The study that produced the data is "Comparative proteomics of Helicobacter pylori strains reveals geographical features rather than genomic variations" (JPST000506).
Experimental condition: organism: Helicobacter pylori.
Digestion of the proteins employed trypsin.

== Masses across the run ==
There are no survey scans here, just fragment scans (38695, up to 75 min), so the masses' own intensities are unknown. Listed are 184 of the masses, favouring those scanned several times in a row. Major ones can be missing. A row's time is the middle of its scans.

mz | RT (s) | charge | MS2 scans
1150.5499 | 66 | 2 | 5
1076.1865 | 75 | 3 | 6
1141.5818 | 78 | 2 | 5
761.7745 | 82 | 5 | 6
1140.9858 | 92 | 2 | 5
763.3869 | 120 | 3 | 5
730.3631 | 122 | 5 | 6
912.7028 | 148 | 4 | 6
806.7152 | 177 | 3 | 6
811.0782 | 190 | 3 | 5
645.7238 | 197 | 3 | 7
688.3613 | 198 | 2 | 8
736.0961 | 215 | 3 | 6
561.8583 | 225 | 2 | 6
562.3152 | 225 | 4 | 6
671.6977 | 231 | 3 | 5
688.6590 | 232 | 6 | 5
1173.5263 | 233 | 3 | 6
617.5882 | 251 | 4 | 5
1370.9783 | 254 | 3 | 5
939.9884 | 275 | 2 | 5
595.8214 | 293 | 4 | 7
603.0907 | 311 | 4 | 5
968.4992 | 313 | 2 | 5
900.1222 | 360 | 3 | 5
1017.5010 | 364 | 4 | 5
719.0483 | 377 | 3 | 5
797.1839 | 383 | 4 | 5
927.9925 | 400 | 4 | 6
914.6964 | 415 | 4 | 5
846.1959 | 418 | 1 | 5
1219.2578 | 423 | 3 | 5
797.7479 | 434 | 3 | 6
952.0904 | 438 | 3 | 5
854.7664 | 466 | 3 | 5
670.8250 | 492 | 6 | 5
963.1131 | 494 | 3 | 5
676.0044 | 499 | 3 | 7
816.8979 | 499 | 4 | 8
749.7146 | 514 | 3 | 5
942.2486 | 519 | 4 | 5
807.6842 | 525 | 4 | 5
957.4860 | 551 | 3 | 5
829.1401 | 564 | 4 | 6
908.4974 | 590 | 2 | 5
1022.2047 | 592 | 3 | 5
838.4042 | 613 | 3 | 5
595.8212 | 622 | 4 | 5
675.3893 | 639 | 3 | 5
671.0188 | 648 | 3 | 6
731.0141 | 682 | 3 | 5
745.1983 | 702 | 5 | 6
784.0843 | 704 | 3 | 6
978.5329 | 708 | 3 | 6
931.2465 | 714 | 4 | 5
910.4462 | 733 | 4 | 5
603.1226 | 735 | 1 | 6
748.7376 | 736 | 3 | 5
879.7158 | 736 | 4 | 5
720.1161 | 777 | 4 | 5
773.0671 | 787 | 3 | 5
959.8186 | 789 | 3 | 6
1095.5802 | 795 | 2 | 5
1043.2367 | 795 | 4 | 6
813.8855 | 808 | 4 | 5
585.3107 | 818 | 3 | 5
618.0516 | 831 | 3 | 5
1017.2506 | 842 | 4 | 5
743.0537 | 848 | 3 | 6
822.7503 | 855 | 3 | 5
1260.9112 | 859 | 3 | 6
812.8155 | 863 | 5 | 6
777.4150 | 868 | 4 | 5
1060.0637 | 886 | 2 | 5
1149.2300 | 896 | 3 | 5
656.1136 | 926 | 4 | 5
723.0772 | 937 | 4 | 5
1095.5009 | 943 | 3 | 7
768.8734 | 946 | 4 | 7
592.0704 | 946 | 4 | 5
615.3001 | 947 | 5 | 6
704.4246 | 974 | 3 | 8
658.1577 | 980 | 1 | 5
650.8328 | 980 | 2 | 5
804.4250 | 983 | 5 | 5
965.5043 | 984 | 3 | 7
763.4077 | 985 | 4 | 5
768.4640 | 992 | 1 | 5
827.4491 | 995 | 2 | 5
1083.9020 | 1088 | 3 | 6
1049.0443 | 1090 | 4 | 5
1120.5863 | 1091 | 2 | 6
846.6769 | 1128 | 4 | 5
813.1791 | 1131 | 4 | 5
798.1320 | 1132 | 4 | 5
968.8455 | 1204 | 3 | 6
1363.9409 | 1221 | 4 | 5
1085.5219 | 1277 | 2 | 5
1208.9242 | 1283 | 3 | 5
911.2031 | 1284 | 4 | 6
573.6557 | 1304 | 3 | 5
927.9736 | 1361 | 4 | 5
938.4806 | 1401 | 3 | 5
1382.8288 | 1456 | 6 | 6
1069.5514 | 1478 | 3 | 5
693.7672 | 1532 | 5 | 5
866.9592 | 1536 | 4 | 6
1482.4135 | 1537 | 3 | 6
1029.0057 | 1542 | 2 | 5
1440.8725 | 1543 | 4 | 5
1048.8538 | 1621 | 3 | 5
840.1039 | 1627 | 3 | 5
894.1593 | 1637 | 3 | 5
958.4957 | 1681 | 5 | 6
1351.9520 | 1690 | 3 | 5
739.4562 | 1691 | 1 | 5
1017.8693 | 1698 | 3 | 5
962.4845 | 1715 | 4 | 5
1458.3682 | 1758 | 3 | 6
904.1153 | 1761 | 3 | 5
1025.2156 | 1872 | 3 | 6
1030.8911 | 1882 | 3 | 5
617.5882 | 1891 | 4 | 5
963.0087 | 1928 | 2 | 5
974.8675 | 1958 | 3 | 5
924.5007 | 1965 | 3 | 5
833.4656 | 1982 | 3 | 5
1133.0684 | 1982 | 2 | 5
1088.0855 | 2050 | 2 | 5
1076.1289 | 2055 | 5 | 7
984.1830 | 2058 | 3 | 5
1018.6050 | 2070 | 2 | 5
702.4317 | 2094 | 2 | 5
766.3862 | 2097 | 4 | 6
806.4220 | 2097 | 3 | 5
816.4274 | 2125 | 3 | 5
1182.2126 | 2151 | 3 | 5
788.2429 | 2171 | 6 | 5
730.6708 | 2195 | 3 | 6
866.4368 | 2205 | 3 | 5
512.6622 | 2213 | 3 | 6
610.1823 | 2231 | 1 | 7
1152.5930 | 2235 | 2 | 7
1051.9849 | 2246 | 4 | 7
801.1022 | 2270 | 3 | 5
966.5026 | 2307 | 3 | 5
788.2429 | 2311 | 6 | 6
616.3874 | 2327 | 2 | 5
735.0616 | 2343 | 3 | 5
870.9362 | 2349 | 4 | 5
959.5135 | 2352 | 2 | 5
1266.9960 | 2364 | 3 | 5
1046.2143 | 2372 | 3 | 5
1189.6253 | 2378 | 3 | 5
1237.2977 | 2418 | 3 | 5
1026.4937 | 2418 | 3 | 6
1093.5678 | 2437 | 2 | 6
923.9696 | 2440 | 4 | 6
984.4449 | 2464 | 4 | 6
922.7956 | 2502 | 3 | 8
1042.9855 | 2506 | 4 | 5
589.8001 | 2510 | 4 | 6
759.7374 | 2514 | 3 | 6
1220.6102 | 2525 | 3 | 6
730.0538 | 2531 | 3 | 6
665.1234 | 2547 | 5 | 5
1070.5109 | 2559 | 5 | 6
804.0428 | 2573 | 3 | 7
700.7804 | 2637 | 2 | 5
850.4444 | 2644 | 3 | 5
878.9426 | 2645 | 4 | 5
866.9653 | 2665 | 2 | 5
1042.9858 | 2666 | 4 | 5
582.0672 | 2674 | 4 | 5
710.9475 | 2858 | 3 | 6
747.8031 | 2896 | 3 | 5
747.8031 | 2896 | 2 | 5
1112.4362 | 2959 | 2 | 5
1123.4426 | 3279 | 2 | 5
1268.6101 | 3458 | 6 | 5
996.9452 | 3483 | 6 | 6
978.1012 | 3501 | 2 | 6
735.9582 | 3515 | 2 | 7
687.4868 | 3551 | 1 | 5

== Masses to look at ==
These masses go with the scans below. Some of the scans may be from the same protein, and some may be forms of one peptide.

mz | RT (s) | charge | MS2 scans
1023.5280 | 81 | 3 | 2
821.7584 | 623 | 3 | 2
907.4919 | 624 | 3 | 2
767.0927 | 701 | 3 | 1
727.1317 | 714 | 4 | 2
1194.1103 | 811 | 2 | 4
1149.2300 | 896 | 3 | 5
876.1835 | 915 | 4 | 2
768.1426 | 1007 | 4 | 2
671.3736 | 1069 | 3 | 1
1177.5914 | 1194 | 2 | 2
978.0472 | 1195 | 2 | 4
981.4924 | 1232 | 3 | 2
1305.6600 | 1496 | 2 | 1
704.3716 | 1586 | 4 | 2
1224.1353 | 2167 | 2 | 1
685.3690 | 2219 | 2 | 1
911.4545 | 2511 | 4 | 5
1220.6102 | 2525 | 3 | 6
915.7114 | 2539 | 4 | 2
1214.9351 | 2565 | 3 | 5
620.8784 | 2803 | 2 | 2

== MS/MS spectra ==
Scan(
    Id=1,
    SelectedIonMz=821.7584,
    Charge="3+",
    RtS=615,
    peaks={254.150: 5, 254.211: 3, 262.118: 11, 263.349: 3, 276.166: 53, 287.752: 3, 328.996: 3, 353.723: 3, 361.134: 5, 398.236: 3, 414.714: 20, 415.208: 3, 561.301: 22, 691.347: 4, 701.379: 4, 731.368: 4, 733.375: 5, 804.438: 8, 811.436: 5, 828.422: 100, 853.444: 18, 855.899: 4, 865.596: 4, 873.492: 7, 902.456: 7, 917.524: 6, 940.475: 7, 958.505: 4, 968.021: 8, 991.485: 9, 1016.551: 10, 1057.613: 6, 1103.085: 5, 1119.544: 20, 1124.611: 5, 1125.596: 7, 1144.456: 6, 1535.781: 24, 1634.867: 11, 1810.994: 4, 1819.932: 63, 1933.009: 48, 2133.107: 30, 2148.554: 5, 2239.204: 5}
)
Interpreted peaks: y7 = 731.368, y8 +P = 828.422, y8++ = 414.714, y9 +Y = 991.485, y11 +GA = 1119.544, b2 +FN = 262.118, b9 = 1057.613
Peptide candidates:
#1 FNLPILM(+15.99)LVDTAGAYPGIGAEER, 0.90
From: Acetyl-coenzyme A carboxylase carboxyl transferase subunit alpha (accA, O25283)

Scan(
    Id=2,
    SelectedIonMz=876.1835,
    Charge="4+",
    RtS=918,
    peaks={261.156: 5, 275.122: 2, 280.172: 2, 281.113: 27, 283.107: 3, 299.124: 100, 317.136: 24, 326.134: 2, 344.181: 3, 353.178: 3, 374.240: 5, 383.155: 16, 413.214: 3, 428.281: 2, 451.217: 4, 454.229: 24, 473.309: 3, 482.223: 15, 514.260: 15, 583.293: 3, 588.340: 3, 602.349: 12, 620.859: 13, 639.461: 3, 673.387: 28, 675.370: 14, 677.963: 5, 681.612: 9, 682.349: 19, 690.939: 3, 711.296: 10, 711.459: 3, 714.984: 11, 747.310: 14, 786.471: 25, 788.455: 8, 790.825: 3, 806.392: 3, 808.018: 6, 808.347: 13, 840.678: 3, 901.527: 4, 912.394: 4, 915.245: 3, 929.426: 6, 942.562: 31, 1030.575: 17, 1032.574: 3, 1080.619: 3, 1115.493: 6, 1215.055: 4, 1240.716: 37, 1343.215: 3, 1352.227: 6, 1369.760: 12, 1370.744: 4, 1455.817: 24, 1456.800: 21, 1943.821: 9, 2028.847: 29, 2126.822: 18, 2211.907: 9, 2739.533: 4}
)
Interpreted peaks: y5 = 588.340, y6 +S = 675.370, y7 +I = 788.455, y8 +I = 901.527, y9 +E = 1030.575, y11 +PL = 1240.716, y11++ = 620.859, y12 +E = 1369.760, b3 +(+57.02)-NQL = 413.214, b4 +T = 514.260, b11 = 1115.493, b2-NH3 = 283.107, b5-H2O = 583.293, b6-H2O = 682.349
Peptide candidates:
#1 (+57.02)-NQLTSVGDEGGFAPNFNNNVEPLEIISQAIEK, 0.40
From: a variant or close relative of Enolase (eno, P48285), if the peptide is right

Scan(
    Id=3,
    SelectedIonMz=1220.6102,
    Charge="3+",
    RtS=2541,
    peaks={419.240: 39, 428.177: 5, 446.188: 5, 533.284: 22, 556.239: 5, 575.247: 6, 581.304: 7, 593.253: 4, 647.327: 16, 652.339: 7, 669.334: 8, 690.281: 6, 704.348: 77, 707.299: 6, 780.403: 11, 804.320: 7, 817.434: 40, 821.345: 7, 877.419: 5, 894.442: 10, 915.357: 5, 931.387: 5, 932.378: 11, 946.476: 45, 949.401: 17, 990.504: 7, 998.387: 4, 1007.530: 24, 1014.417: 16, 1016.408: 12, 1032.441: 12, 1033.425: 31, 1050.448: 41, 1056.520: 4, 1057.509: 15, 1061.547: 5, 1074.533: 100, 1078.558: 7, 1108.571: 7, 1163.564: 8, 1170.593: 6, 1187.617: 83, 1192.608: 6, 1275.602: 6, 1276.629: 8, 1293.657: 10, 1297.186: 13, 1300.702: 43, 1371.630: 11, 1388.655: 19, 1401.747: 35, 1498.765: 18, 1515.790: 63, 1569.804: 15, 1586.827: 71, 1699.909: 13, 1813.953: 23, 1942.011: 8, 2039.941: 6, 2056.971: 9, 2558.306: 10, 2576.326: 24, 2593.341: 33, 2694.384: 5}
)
Interpreted peaks: y3 +PFR = 419.240, y4 +N = 533.284, y5 +N = 647.327, y6 +G = 704.348, y7 +L = 817.434, y8 +E = 946.476, y9 +Q = 1074.533, y10 +I = 1187.617, y11 +L = 1300.702, y12 +T = 1401.747, y13 +N = 1515.790, y14 +A = 1586.827, y15 +L = 1699.909, y9-H2O = 1056.520, y9-NH3 = 1057.509, y10-NH3 = 1170.593, y13-NH3 = 1498.765, y14-NH3 = 1569.804, b19-NH3 = 2056.971, int(PQINQ) = 581.304, int(PQINQA) = 652.339
Peptide candidates:
#1 TSTADFNNQTPQINQAQTLANTLIQELGNNPFR, 0.90
From: a variant or close relative of HopQ (hopQ, Q3KRW4)

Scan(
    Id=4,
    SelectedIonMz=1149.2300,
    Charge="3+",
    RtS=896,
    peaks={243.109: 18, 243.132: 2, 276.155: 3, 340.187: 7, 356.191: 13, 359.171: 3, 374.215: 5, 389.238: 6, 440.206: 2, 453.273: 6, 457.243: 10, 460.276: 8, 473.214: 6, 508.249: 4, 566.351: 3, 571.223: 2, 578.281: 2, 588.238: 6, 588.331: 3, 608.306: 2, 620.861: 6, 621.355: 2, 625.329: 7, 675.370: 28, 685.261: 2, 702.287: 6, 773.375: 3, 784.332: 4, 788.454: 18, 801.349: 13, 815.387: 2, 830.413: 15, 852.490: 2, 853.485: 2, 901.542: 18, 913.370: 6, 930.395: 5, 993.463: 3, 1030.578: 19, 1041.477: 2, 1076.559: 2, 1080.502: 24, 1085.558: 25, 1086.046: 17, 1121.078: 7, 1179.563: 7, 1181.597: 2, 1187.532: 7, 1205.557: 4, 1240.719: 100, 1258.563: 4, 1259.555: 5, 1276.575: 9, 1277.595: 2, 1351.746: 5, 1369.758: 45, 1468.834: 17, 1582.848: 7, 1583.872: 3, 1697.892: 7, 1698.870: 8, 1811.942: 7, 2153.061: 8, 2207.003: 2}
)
Interpreted peaks: y2 +EK = 276.155, y3 +I = 389.238, y4 +A = 460.276, y5 +Q = 588.331, y6 +S = 675.370, y7 +I = 788.454, y8 +I = 901.542, y9 +E = 1030.578, y11 +PL = 1240.719, y11++ = 620.861, y12 +E = 1369.758, y13 +V = 1468.834, y14 +N = 1582.848, y15 +N(+0.98) = 1697.892, y16 +N = 1811.942, y19++ +PNF = 1085.558, y20++ +A = 1121.078, b2 +NQ = 243.109, b3 +L = 356.191, b4 +T = 457.243, b8 = 815.387, b12 = 1205.557, b13 +A = 1276.575, y12-H2O = 1351.746, y19-NH3 = 2153.061, y19-H2O++ = 1076.559, b4-NH3 = 440.206, b6-H2O = 625.329, b12-H2O = 1187.532, b13-H2O = 1258.563, b13-NH3 = 1259.555, int(EPL) = 340.187, int(PNF) = 359.171, int(PLEI) = 453.273, int(PNFN) = 473.214, int(PLEII) = 566.351, int(PNFNN(+0.98)) = 588.238, int(PNFNN(+0.98)N) = 702.287
Peptide candidates:
#1 NQLTSVGDEGGFAPNFNN(+0.98)NVEPLEIISQAIEK, 0.45
#2 NQLTSVGDEGGFAPNFNNN(+0.98)VEPLEIISQAIEK, 0.45
#3 NQLTSVGDEGGFAPNFN(+0.98)NNVEPLEIISQAIEK, 0.05
The fragments leave the site open.
From: a variant or close relative of Enolase (eno, P48285)

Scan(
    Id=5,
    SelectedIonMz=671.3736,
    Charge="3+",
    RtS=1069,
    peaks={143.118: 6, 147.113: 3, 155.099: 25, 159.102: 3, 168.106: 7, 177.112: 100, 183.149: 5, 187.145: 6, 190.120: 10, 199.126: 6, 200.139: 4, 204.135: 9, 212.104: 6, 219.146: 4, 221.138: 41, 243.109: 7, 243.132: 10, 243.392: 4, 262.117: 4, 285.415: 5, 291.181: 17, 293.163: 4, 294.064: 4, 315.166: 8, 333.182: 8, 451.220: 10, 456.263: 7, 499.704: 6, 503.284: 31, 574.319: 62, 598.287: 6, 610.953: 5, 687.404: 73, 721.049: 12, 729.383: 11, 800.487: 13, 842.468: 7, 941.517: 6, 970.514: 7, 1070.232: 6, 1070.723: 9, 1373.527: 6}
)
Interpreted peaks: y1 +K = 147.113, y4 +GLE(+57.02) = 503.284, y5 +A = 574.319, y6 +I = 687.404, y7 +I = 800.487, b6 = 729.383, b7 +I = 842.468, y2-H2O = 315.166, y8-NH3++ = 456.263, b4-H2O = 451.220, b5-H2O = 598.287, int(NQ) = 243.109, int(LE) = 243.132
Peptide candidates:
#1 EPLEFIIGANQIIAGLE(+57.02)K, 0.40
#2 EPLEFIIGANQIIAGLEK(+57.02), 0.35
The fragments leave the site open.
From: a variant or close relative of FKBP-type peptidyl-prolyl cis-trans isomerase SlyD (slyD, O25748), if the peptide is right

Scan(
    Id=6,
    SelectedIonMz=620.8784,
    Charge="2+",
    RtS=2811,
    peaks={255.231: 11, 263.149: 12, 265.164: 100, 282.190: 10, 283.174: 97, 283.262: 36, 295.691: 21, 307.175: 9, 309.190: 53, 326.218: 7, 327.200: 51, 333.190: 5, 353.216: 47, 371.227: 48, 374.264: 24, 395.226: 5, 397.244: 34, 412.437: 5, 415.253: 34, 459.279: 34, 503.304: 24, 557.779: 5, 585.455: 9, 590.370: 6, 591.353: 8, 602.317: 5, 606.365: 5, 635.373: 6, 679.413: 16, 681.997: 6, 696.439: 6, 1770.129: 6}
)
Interpreted peaks: none made
Peptide candidates: unassigned

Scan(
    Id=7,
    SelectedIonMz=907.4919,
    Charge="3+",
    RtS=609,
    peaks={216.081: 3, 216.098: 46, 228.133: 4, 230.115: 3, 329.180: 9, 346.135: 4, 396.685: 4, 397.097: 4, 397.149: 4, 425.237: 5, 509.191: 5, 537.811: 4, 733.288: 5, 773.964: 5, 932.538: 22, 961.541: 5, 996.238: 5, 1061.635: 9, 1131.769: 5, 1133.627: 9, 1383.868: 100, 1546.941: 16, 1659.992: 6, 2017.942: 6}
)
Interpreted peaks: y8 = 932.538, y12 = 1383.868, y13 +Y = 1546.941, y13++ = 773.964, y14 +L = 1659.992, b2 +TN = 216.098, b3 +L = 329.180, int(NL) = 228.133
Peptide candidates:
#1 TNLESDC(+57.02)QLLYPLLKPLFLSDLK, 0.90
From: Hydrogenase assembly protein HupF (AM496_00955, A0ABD4B7D0)

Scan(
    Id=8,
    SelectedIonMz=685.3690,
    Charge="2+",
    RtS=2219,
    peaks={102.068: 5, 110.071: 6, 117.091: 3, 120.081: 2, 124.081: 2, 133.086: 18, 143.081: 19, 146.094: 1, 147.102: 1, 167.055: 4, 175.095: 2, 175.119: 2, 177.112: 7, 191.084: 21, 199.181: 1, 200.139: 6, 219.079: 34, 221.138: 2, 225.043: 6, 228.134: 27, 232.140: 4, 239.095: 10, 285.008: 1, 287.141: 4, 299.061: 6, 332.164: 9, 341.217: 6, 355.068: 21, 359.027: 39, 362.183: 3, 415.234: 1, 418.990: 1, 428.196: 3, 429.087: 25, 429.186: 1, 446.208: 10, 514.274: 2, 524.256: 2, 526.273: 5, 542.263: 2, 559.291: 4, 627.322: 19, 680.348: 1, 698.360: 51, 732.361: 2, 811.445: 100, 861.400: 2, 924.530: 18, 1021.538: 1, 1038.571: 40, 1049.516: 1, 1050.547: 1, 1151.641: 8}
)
Interpreted peaks: y1 +R = 175.119, y2 +G = 232.140, y4 +FF = 526.273, y5 +T = 627.322, y6 +A = 698.360, y7 +L = 811.445, y8 +I = 924.530, y9 +N = 1038.571, b2 +SM = 219.079, b3 +I = 332.164, b4 +N = 446.208, b5 +I = 559.291, y3-NH3 = 362.183, y6-H2O = 680.348, y9-NH3 = 1021.538, b4-H2O = 428.196, b5-NH3 = 542.263, a2 = 191.084, int(IN-CO) = 200.139, int(IN) = 228.134, int(INI) = 341.217, immonium F = 120.081
Peptide candidates:
#1 SMINILATFFGR, 0.99
From: Penta-phosphate guanosine-3'-pyrophosphohydrolase (B0X69_05920, A0A4Y4WU36)

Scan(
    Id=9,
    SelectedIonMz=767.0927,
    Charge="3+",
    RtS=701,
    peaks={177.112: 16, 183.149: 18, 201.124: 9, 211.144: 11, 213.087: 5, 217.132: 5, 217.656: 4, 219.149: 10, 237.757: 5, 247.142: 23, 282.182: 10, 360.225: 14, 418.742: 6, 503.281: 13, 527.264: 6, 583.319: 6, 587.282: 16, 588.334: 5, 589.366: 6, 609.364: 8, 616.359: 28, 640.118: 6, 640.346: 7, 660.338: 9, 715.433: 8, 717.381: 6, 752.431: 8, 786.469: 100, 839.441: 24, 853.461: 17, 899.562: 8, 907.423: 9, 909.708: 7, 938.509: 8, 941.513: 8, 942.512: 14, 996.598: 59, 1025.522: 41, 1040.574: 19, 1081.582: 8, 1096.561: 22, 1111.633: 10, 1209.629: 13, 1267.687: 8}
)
Interpreted peaks: y4 = 503.281, y5 +I = 616.359, y6 +V = 715.433, y7 +A = 786.469, y8 +I = 899.562, y9 +P = 996.598, y10 +D = 1111.633, b2 +FV = 247.142, b3 +L = 360.225, b5 +LD = 588.334, b6 +E = 717.381, a2 = 219.149, int(PI-CO) = 183.149, int(PI) = 211.144, int(DP) = 213.087, int(PIA) = 282.182, int(PFAGVD) = 587.282
Peptide candidates:
#1 FVLLDEPFAGVDPIAVIDIQK, 0.99
From: LPS export ABC transporter ATP-binding protein (lptB, A0A086RTQ6)

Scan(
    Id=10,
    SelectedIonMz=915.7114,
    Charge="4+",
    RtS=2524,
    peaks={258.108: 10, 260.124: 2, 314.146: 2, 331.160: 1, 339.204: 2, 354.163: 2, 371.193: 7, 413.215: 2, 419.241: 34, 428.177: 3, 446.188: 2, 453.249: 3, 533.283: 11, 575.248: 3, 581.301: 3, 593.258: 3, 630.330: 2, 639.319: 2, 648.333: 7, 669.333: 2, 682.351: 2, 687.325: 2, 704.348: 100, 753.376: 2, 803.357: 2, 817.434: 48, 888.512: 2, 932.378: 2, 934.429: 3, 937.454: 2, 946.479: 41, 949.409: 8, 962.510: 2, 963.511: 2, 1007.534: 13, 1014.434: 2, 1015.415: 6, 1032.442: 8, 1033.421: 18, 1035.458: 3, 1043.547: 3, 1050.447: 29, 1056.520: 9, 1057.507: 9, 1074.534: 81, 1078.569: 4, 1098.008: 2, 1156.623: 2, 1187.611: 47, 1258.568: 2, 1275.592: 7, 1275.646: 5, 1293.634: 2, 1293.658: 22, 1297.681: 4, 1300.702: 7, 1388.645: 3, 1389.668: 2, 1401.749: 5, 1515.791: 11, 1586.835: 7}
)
The same neutral mass as scan 3, at another charge and at about the same time. Recurring here: scan 3's y7, y8, y9, y10, y11, y12, y13 and y14.
Interpreted peaks: y3 +PFR = 419.241, y4 +N = 533.283, y6 +GN = 704.348, y7 +L = 817.434, y8 +E = 946.479, y9 +Q = 1074.534, y10 +I = 1187.611, y11 +L = 1300.702, y12 +T = 1401.749, y13 +N = 1515.791, y14 +A = 1586.835, y6-NH3 = 687.325, y9-H2O = 1056.520, y9-NH3 = 1057.507, int(QE) = 258.108, int(STA) = 260.124, int(NQA) = 314.146, int(PQI) = 339.204, int(IQE) = 371.193, int(PQIN) = 453.249, int(PQINQ) = 581.301
Peptide candidates:
#1 TSTADFNNQTPQINQAQTLANTLIQELGNNPFR, 0.90
From: a variant or close relative of HopQ (hopQ, Q3KRW4)

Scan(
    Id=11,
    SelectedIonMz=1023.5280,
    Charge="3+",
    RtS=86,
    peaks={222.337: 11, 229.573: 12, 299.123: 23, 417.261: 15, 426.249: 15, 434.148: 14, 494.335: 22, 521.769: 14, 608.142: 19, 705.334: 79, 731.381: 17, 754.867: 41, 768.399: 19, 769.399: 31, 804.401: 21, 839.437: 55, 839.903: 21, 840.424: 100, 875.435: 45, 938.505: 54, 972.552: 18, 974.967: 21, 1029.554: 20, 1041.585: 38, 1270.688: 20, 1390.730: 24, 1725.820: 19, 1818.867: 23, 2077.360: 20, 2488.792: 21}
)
Interpreted peaks: y9 = 972.552, y13 = 1390.730, y14++ +A = 731.381, b12++ = 705.334, b13++ +V = 754.867, b14++ +V = 804.401, b16++ +AA = 875.435
Peptide candidates:
#1 AVYDRNGYLYHGVVAAFAESLRENGIAL, 0.60
From: Large ribosomal subunit protein uL18 (rplR, P56043), if the peptide is right

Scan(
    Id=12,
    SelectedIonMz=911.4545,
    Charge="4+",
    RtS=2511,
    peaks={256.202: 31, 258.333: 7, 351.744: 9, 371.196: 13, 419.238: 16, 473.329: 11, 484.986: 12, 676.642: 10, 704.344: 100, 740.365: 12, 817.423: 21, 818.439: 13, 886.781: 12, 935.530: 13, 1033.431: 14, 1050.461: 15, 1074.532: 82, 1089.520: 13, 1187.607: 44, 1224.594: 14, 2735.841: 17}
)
Interpreted peaks: y3 +PFR = 419.238, y6 +GNN = 704.344, y7 +L = 817.423, y9 +QE = 1074.532, y10 +I = 1187.607, b10 = 1050.461, b10-NH3 = 1033.431
Peptide candidates:
#1 TSAADFNNQTPQINQAQNLANTLIQELGNNPFR, 0.60
From: a variant or close relative of HopQ (hopQ, Q3KRW4), if the peptide is right

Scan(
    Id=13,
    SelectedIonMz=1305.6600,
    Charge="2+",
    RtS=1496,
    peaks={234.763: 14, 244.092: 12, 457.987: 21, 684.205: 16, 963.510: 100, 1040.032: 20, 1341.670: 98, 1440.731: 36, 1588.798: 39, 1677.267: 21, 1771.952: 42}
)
Interpreted peaks: y8 = 963.510, y11 +TNY = 1341.670, y12 +V = 1440.731, y15 +LAF = 1771.952, int(DQ) = 244.092
Peptide candidates:
#1 LDQYYGVLAFVTNYPNLYDTLK, 0.60
From: Peptidase (AA977_02435, A0A1A9HDN1), if the peptide is right

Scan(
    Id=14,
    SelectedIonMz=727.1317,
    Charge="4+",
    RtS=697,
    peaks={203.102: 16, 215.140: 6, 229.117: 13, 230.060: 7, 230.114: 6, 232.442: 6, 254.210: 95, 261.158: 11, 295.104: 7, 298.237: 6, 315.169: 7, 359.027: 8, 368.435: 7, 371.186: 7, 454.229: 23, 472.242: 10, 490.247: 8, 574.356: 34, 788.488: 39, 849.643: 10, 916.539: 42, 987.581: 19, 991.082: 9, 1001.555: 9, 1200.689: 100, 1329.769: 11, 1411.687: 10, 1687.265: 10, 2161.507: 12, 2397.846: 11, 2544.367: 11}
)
Interpreted peaks: y5 = 574.356, y7 +TI = 788.488, y8 +Q = 916.539, y9 +A = 987.581, b2 +TT = 203.102, b5 +TSV = 490.247, b5-H2O = 472.242
Peptide candidates:
#1 TTTSVIDTTN(+0.98)GAHNLLNYAQTIVNTLK selected as M+1, 0.40
#2 TTTSVIDTTNGAHN(+0.98)LLNYAQTIVNTLK selected as M+1, 0.10
#3 TTTSVIDTTNGAHNLLN(+0.98)YAQTIVNTLK selected as M+1, 0.05
#4 TTTSVIDTTNDAQNLLTQAQTIVNTLK selected as M+1, 0.05
From: a variant or close relative of HopQ (hopQ, Q3KRW4), if the peptide is right

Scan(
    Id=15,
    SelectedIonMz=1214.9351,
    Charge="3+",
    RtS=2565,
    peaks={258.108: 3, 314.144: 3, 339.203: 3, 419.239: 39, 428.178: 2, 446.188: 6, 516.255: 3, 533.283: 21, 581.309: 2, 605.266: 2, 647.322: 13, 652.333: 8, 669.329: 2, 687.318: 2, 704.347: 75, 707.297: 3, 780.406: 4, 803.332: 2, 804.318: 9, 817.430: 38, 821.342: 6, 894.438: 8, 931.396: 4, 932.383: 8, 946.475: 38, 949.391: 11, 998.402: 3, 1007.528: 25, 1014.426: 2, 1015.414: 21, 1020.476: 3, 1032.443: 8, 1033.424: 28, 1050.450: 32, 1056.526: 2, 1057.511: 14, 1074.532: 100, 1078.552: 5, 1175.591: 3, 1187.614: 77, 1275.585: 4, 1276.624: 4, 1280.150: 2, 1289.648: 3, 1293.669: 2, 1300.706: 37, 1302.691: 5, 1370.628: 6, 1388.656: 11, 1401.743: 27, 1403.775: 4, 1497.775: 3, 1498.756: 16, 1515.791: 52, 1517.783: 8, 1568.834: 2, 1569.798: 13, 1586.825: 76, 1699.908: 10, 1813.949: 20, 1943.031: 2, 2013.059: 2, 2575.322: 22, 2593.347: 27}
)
Interpreted peaks: y3 +PFR = 419.239, y4 +N = 533.283, y5 +N = 647.322, y6 +G = 704.347, y7 +L = 817.430, y8 +E = 946.475, y9 +Q = 1074.532, y10 +I = 1187.614, y11 +L = 1300.706, y12 +T = 1401.743, y13 +N = 1515.791, y14 +A = 1586.825, y15 +L = 1699.908, y16 +N = 1813.949, y18 +AQ = 2013.059, y23 = 2593.347, b5 = 446.188, b7 +FN = 707.297, b8 +N = 821.342, b9 +Q = 949.391, b10 +T = 1050.450, b13 +PQI = 1388.656, y4-NH3 = 516.255, y6-NH3 = 687.318, y9-H2O = 1056.526, y9-NH3 = 1057.511, y13-H2O = 1497.775, y13-NH3 = 1498.756, y14-H2O = 1568.834, y14-NH3 = 1569.798, y23-H2O = 2575.322, b5-H2O = 428.178, b8-H2O = 803.332, b8-NH3 = 804.318, b9-H2O = 931.396, b9-NH3 = 932.383, b10-H2O = 1032.443, b10-NH3 = 1033.424, b13-H2O = 1370.628, int(QE) = 258.108, int(NQA) = 314.144, int(PQI) = 339.203
Peptide candidates:
#1 TSAADFNNQTPQINQAQNLANTLIQELGNNPFR, 0.99
From: a variant or close relative of HopQ (hopQ, Q3KRW4)

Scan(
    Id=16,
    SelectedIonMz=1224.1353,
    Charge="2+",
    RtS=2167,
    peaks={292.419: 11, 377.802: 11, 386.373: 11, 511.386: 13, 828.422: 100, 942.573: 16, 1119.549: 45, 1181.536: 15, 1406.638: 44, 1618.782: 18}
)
Interpreted peaks: y8 = 828.422, y11 +GAY = 1119.549, y14 +DTA = 1406.638, y16 +LV = 1618.782
Peptide candidates:
#1 FNLPILMLVDTAGAYPGIGAEER, 0.60
From: Acetyl-coenzyme A carboxylase carboxyl transferase subunit alpha (accA, O25283), if the peptide is right

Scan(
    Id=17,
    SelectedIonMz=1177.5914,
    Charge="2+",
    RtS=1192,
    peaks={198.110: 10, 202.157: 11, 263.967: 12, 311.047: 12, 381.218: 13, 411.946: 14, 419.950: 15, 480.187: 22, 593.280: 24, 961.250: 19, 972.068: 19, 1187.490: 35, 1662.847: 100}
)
Interpreted peaks: y14 = 1662.847, b4 = 480.187, b5 +I = 593.280
Peptide candidates:
#1 MYQGIVPIEMLQFDISNLKD, 0.60
From: Lipoprotein (BB432_05075, A0AAX0RI29), if the peptide is right

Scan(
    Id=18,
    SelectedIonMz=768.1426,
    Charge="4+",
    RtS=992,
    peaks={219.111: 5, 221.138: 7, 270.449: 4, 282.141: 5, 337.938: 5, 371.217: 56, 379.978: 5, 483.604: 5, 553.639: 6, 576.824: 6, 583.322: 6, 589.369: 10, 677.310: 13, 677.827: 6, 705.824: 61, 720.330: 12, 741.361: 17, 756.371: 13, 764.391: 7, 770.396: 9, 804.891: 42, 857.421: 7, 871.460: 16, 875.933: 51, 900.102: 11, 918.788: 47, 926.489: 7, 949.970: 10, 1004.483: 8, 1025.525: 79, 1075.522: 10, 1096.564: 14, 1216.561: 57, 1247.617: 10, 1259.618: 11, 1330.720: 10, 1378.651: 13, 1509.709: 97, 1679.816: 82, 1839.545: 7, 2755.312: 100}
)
Interpreted peaks: b6 = 720.330, b10 = 1216.561, b11++ +H = 677.310, b12++ +G = 705.824, b13 +V = 1509.709, b14++ +V = 804.891, b15 +A = 1679.816, b16++ +A = 875.933, int(AF) = 219.111
Peptide candidates:
#1 AVYDRN(+0.98)GYLYHGVVAAFAESLRENGIAL, 0.85
From: Large ribosomal subunit protein uL18 (rplR, P56043)

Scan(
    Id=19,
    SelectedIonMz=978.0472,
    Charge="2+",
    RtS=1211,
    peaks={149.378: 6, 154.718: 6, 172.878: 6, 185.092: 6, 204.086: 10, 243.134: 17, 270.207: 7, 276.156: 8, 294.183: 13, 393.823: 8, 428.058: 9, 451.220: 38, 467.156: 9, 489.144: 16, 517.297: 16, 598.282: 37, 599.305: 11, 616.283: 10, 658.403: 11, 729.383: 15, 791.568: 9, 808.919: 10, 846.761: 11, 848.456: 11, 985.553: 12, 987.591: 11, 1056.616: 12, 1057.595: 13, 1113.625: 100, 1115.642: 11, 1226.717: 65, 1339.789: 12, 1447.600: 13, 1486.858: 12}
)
Interpreted peaks: y2 +EK = 276.156, y5 +AGL = 517.297, y9 = 985.553, y10 +A = 1056.616, y11 +G = 1113.625, y12 +I = 1226.717, y13 +I = 1339.789, y14 +F = 1486.858, b6 = 729.383, b4-H2O = 451.220, b5-H2O = 598.282, int(LE) = 243.134
Peptide candidates:
#1 EPLEFIIGANQIIAGLEK, 0.90
From: a variant or close relative of FKBP-type peptidyl-prolyl cis-trans isomerase SlyD (slyD, O25748)

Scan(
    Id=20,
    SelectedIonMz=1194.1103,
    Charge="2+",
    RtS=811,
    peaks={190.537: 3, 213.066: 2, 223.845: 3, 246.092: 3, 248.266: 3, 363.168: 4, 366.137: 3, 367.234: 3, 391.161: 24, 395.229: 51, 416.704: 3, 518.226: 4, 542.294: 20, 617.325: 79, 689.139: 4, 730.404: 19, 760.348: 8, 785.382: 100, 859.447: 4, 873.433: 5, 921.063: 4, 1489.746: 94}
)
Interpreted peaks: y6 = 617.325, y7 +L = 730.404, y8 +E = 859.447, y14 = 1489.746, b4 = 395.229, b5 +F = 542.294, b7 +NE = 785.382, a4 = 367.234, int(FNE) = 391.161
Peptide candidates:
#1 LN(-17.03)AIFNEIPADYAIELPSTNAK, 0.35
From: Protein disulfide-isomerase DsbK (dsbK, A0A7K1NYD7), if the peptide is right

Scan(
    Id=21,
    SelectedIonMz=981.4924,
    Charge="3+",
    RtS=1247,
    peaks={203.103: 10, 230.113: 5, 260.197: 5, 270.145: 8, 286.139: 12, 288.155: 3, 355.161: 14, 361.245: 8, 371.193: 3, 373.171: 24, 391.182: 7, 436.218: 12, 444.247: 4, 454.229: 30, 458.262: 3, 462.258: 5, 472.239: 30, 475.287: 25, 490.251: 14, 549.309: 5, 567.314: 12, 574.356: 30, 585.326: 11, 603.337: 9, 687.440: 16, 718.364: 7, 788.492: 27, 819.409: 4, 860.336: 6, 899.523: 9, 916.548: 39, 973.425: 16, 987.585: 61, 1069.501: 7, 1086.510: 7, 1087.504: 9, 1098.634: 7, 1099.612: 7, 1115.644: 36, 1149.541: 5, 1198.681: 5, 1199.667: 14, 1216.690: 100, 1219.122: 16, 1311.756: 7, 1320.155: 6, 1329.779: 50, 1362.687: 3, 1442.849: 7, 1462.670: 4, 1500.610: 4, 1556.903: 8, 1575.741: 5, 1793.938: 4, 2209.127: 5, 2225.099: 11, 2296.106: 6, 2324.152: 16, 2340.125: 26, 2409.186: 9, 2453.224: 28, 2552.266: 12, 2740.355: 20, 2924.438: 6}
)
Interpreted peaks: none made
Peptide candidates: none found

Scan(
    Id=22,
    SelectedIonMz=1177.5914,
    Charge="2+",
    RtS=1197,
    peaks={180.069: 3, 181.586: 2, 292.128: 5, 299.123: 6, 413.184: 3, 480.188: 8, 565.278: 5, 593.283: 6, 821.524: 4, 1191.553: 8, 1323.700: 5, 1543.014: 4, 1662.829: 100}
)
Interpreted peaks: y14 = 1662.829, b4 = 480.188, b5 +I = 593.283, a5 = 565.278, int(YQ) = 292.128
Peptide candidates:
#1 MYQGIVPIEMLQFDISNLKD, 0.60
From: Lipoprotein (BB432_05075, A0AAX0RI29), if the peptide is right

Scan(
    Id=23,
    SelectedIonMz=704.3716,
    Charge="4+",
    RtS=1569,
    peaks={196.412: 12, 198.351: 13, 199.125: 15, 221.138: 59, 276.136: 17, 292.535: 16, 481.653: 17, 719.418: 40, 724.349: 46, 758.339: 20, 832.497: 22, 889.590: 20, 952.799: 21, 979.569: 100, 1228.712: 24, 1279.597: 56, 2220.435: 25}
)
Interpreted peaks: y6 = 719.418, y7 +L = 832.497, y8 +F = 979.569, b11 = 1279.597, b13++ +PA = 724.349, int(FQ) = 276.136
Peptide candidates:
#1 SPYKHTSYSLDPAIFQFLFNLGIR, 0.60
From: Outer membrane protein (AM496_06810, A0ABD4B4A8), if the peptide is right

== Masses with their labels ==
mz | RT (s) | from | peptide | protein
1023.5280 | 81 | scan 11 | AVYDRNGYLYHGVVAAFAESLRENGIAL (uncertain) | rplR, if the peptide is right
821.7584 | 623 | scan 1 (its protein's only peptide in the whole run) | FNLPILM(+15.99)LVDTAGAYPGIGAEER | accA (rests on one peptide)
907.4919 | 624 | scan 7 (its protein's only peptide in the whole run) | TNLESDC(+57.02)QLLYPLLKPLFLSDLK | Hydrogenase assembly protein HupF (A0ABD4B7D0) (rests on one peptide)
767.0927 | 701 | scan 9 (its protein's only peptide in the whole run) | FVLLDEPFAGVDPIAVIDIQK | lptB (rests on one peptide)
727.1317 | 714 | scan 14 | TTTSVIDTTN(+0.98)GAHNLLNYAQTIVNTLK selected as M+1 (only a guess) | a variant or close relative of hopQ, if the peptide is right
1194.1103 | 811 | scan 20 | LN(-17.03)AIFNEIPADYAIELPSTNAK (only a guess) | dsbK, if the peptide is right
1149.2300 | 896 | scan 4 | NQLTSVGDEGGFAPNFNN(+0.98)NVEPLEIISQAIEK (site uncertain) | a variant or close relative of eno
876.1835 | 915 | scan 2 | (+57.02)-NQLTSVGDEGGFAPNFNNNVEPLEIISQAIEK (only a guess) | a variant or close relative of eno, if the peptide is right
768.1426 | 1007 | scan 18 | AVYDRN(+0.98)GYLYHGVVAAFAESLRENGIAL | rplR
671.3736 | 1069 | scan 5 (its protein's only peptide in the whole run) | EPLEFIIGANQIIAGLE(+57.02)K (only a guess) | a variant or close relative of slyD, if the peptide is right (rests on one peptide)
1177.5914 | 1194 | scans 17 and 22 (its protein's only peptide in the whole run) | MYQGIVPIEMLQFDISNLKD (uncertain) | Lipoprotein (A0AAX0RI29), if the peptide is right (rests on one peptide)
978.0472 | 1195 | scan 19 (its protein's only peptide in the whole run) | EPLEFIIGANQIIAGLEK | a variant or close relative of slyD (rests on one peptide)
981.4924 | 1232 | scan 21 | unknown | -
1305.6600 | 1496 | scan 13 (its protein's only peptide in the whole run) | LDQYYGVLAFVTNYPNLYDTLK (uncertain) | Peptidase (A0A1A9HDN1), if the peptide is right (rests on one peptide)
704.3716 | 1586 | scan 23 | SPYKHTSYSLDPAIFQFLFNLGIR (uncertain) | Outer membrane protein (A0ABD4B4A8), if the peptide is right
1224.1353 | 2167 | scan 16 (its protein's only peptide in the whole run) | FNLPILMLVDTAGAYPGIGAEER (uncertain) | accA, if the peptide is right (rests on one peptide)
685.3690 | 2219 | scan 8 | SMINILATFFGR | Penta-phosphate guanosine-3'-pyrophosphohydrolase (A0A4Y4WU36)
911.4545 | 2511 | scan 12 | TSAADFNNQTPQINQAQNLANTLIQELGNNPFR (uncertain) | a variant or close relative of hopQ, if the peptide is right
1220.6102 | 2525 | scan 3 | TSTADFNNQTPQINQAQTLANTLIQELGNNPFR | a variant or close relative of hopQ
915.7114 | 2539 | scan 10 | TSTADFNNQTPQINQAQTLANTLIQELGNNPFR | a variant or close relative of hopQ
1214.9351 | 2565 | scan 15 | TSAADFNNQTPQINQAQNLANTLIQELGNNPFR | a variant or close relative of hopQ
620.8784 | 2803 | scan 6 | unknown | -

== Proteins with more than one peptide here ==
- Scans 3, 10 and 15: 2 peptides of HopQ (hopQ, Q3KRW4) or of its close relatives. Scans 12 and 14 may belong here too.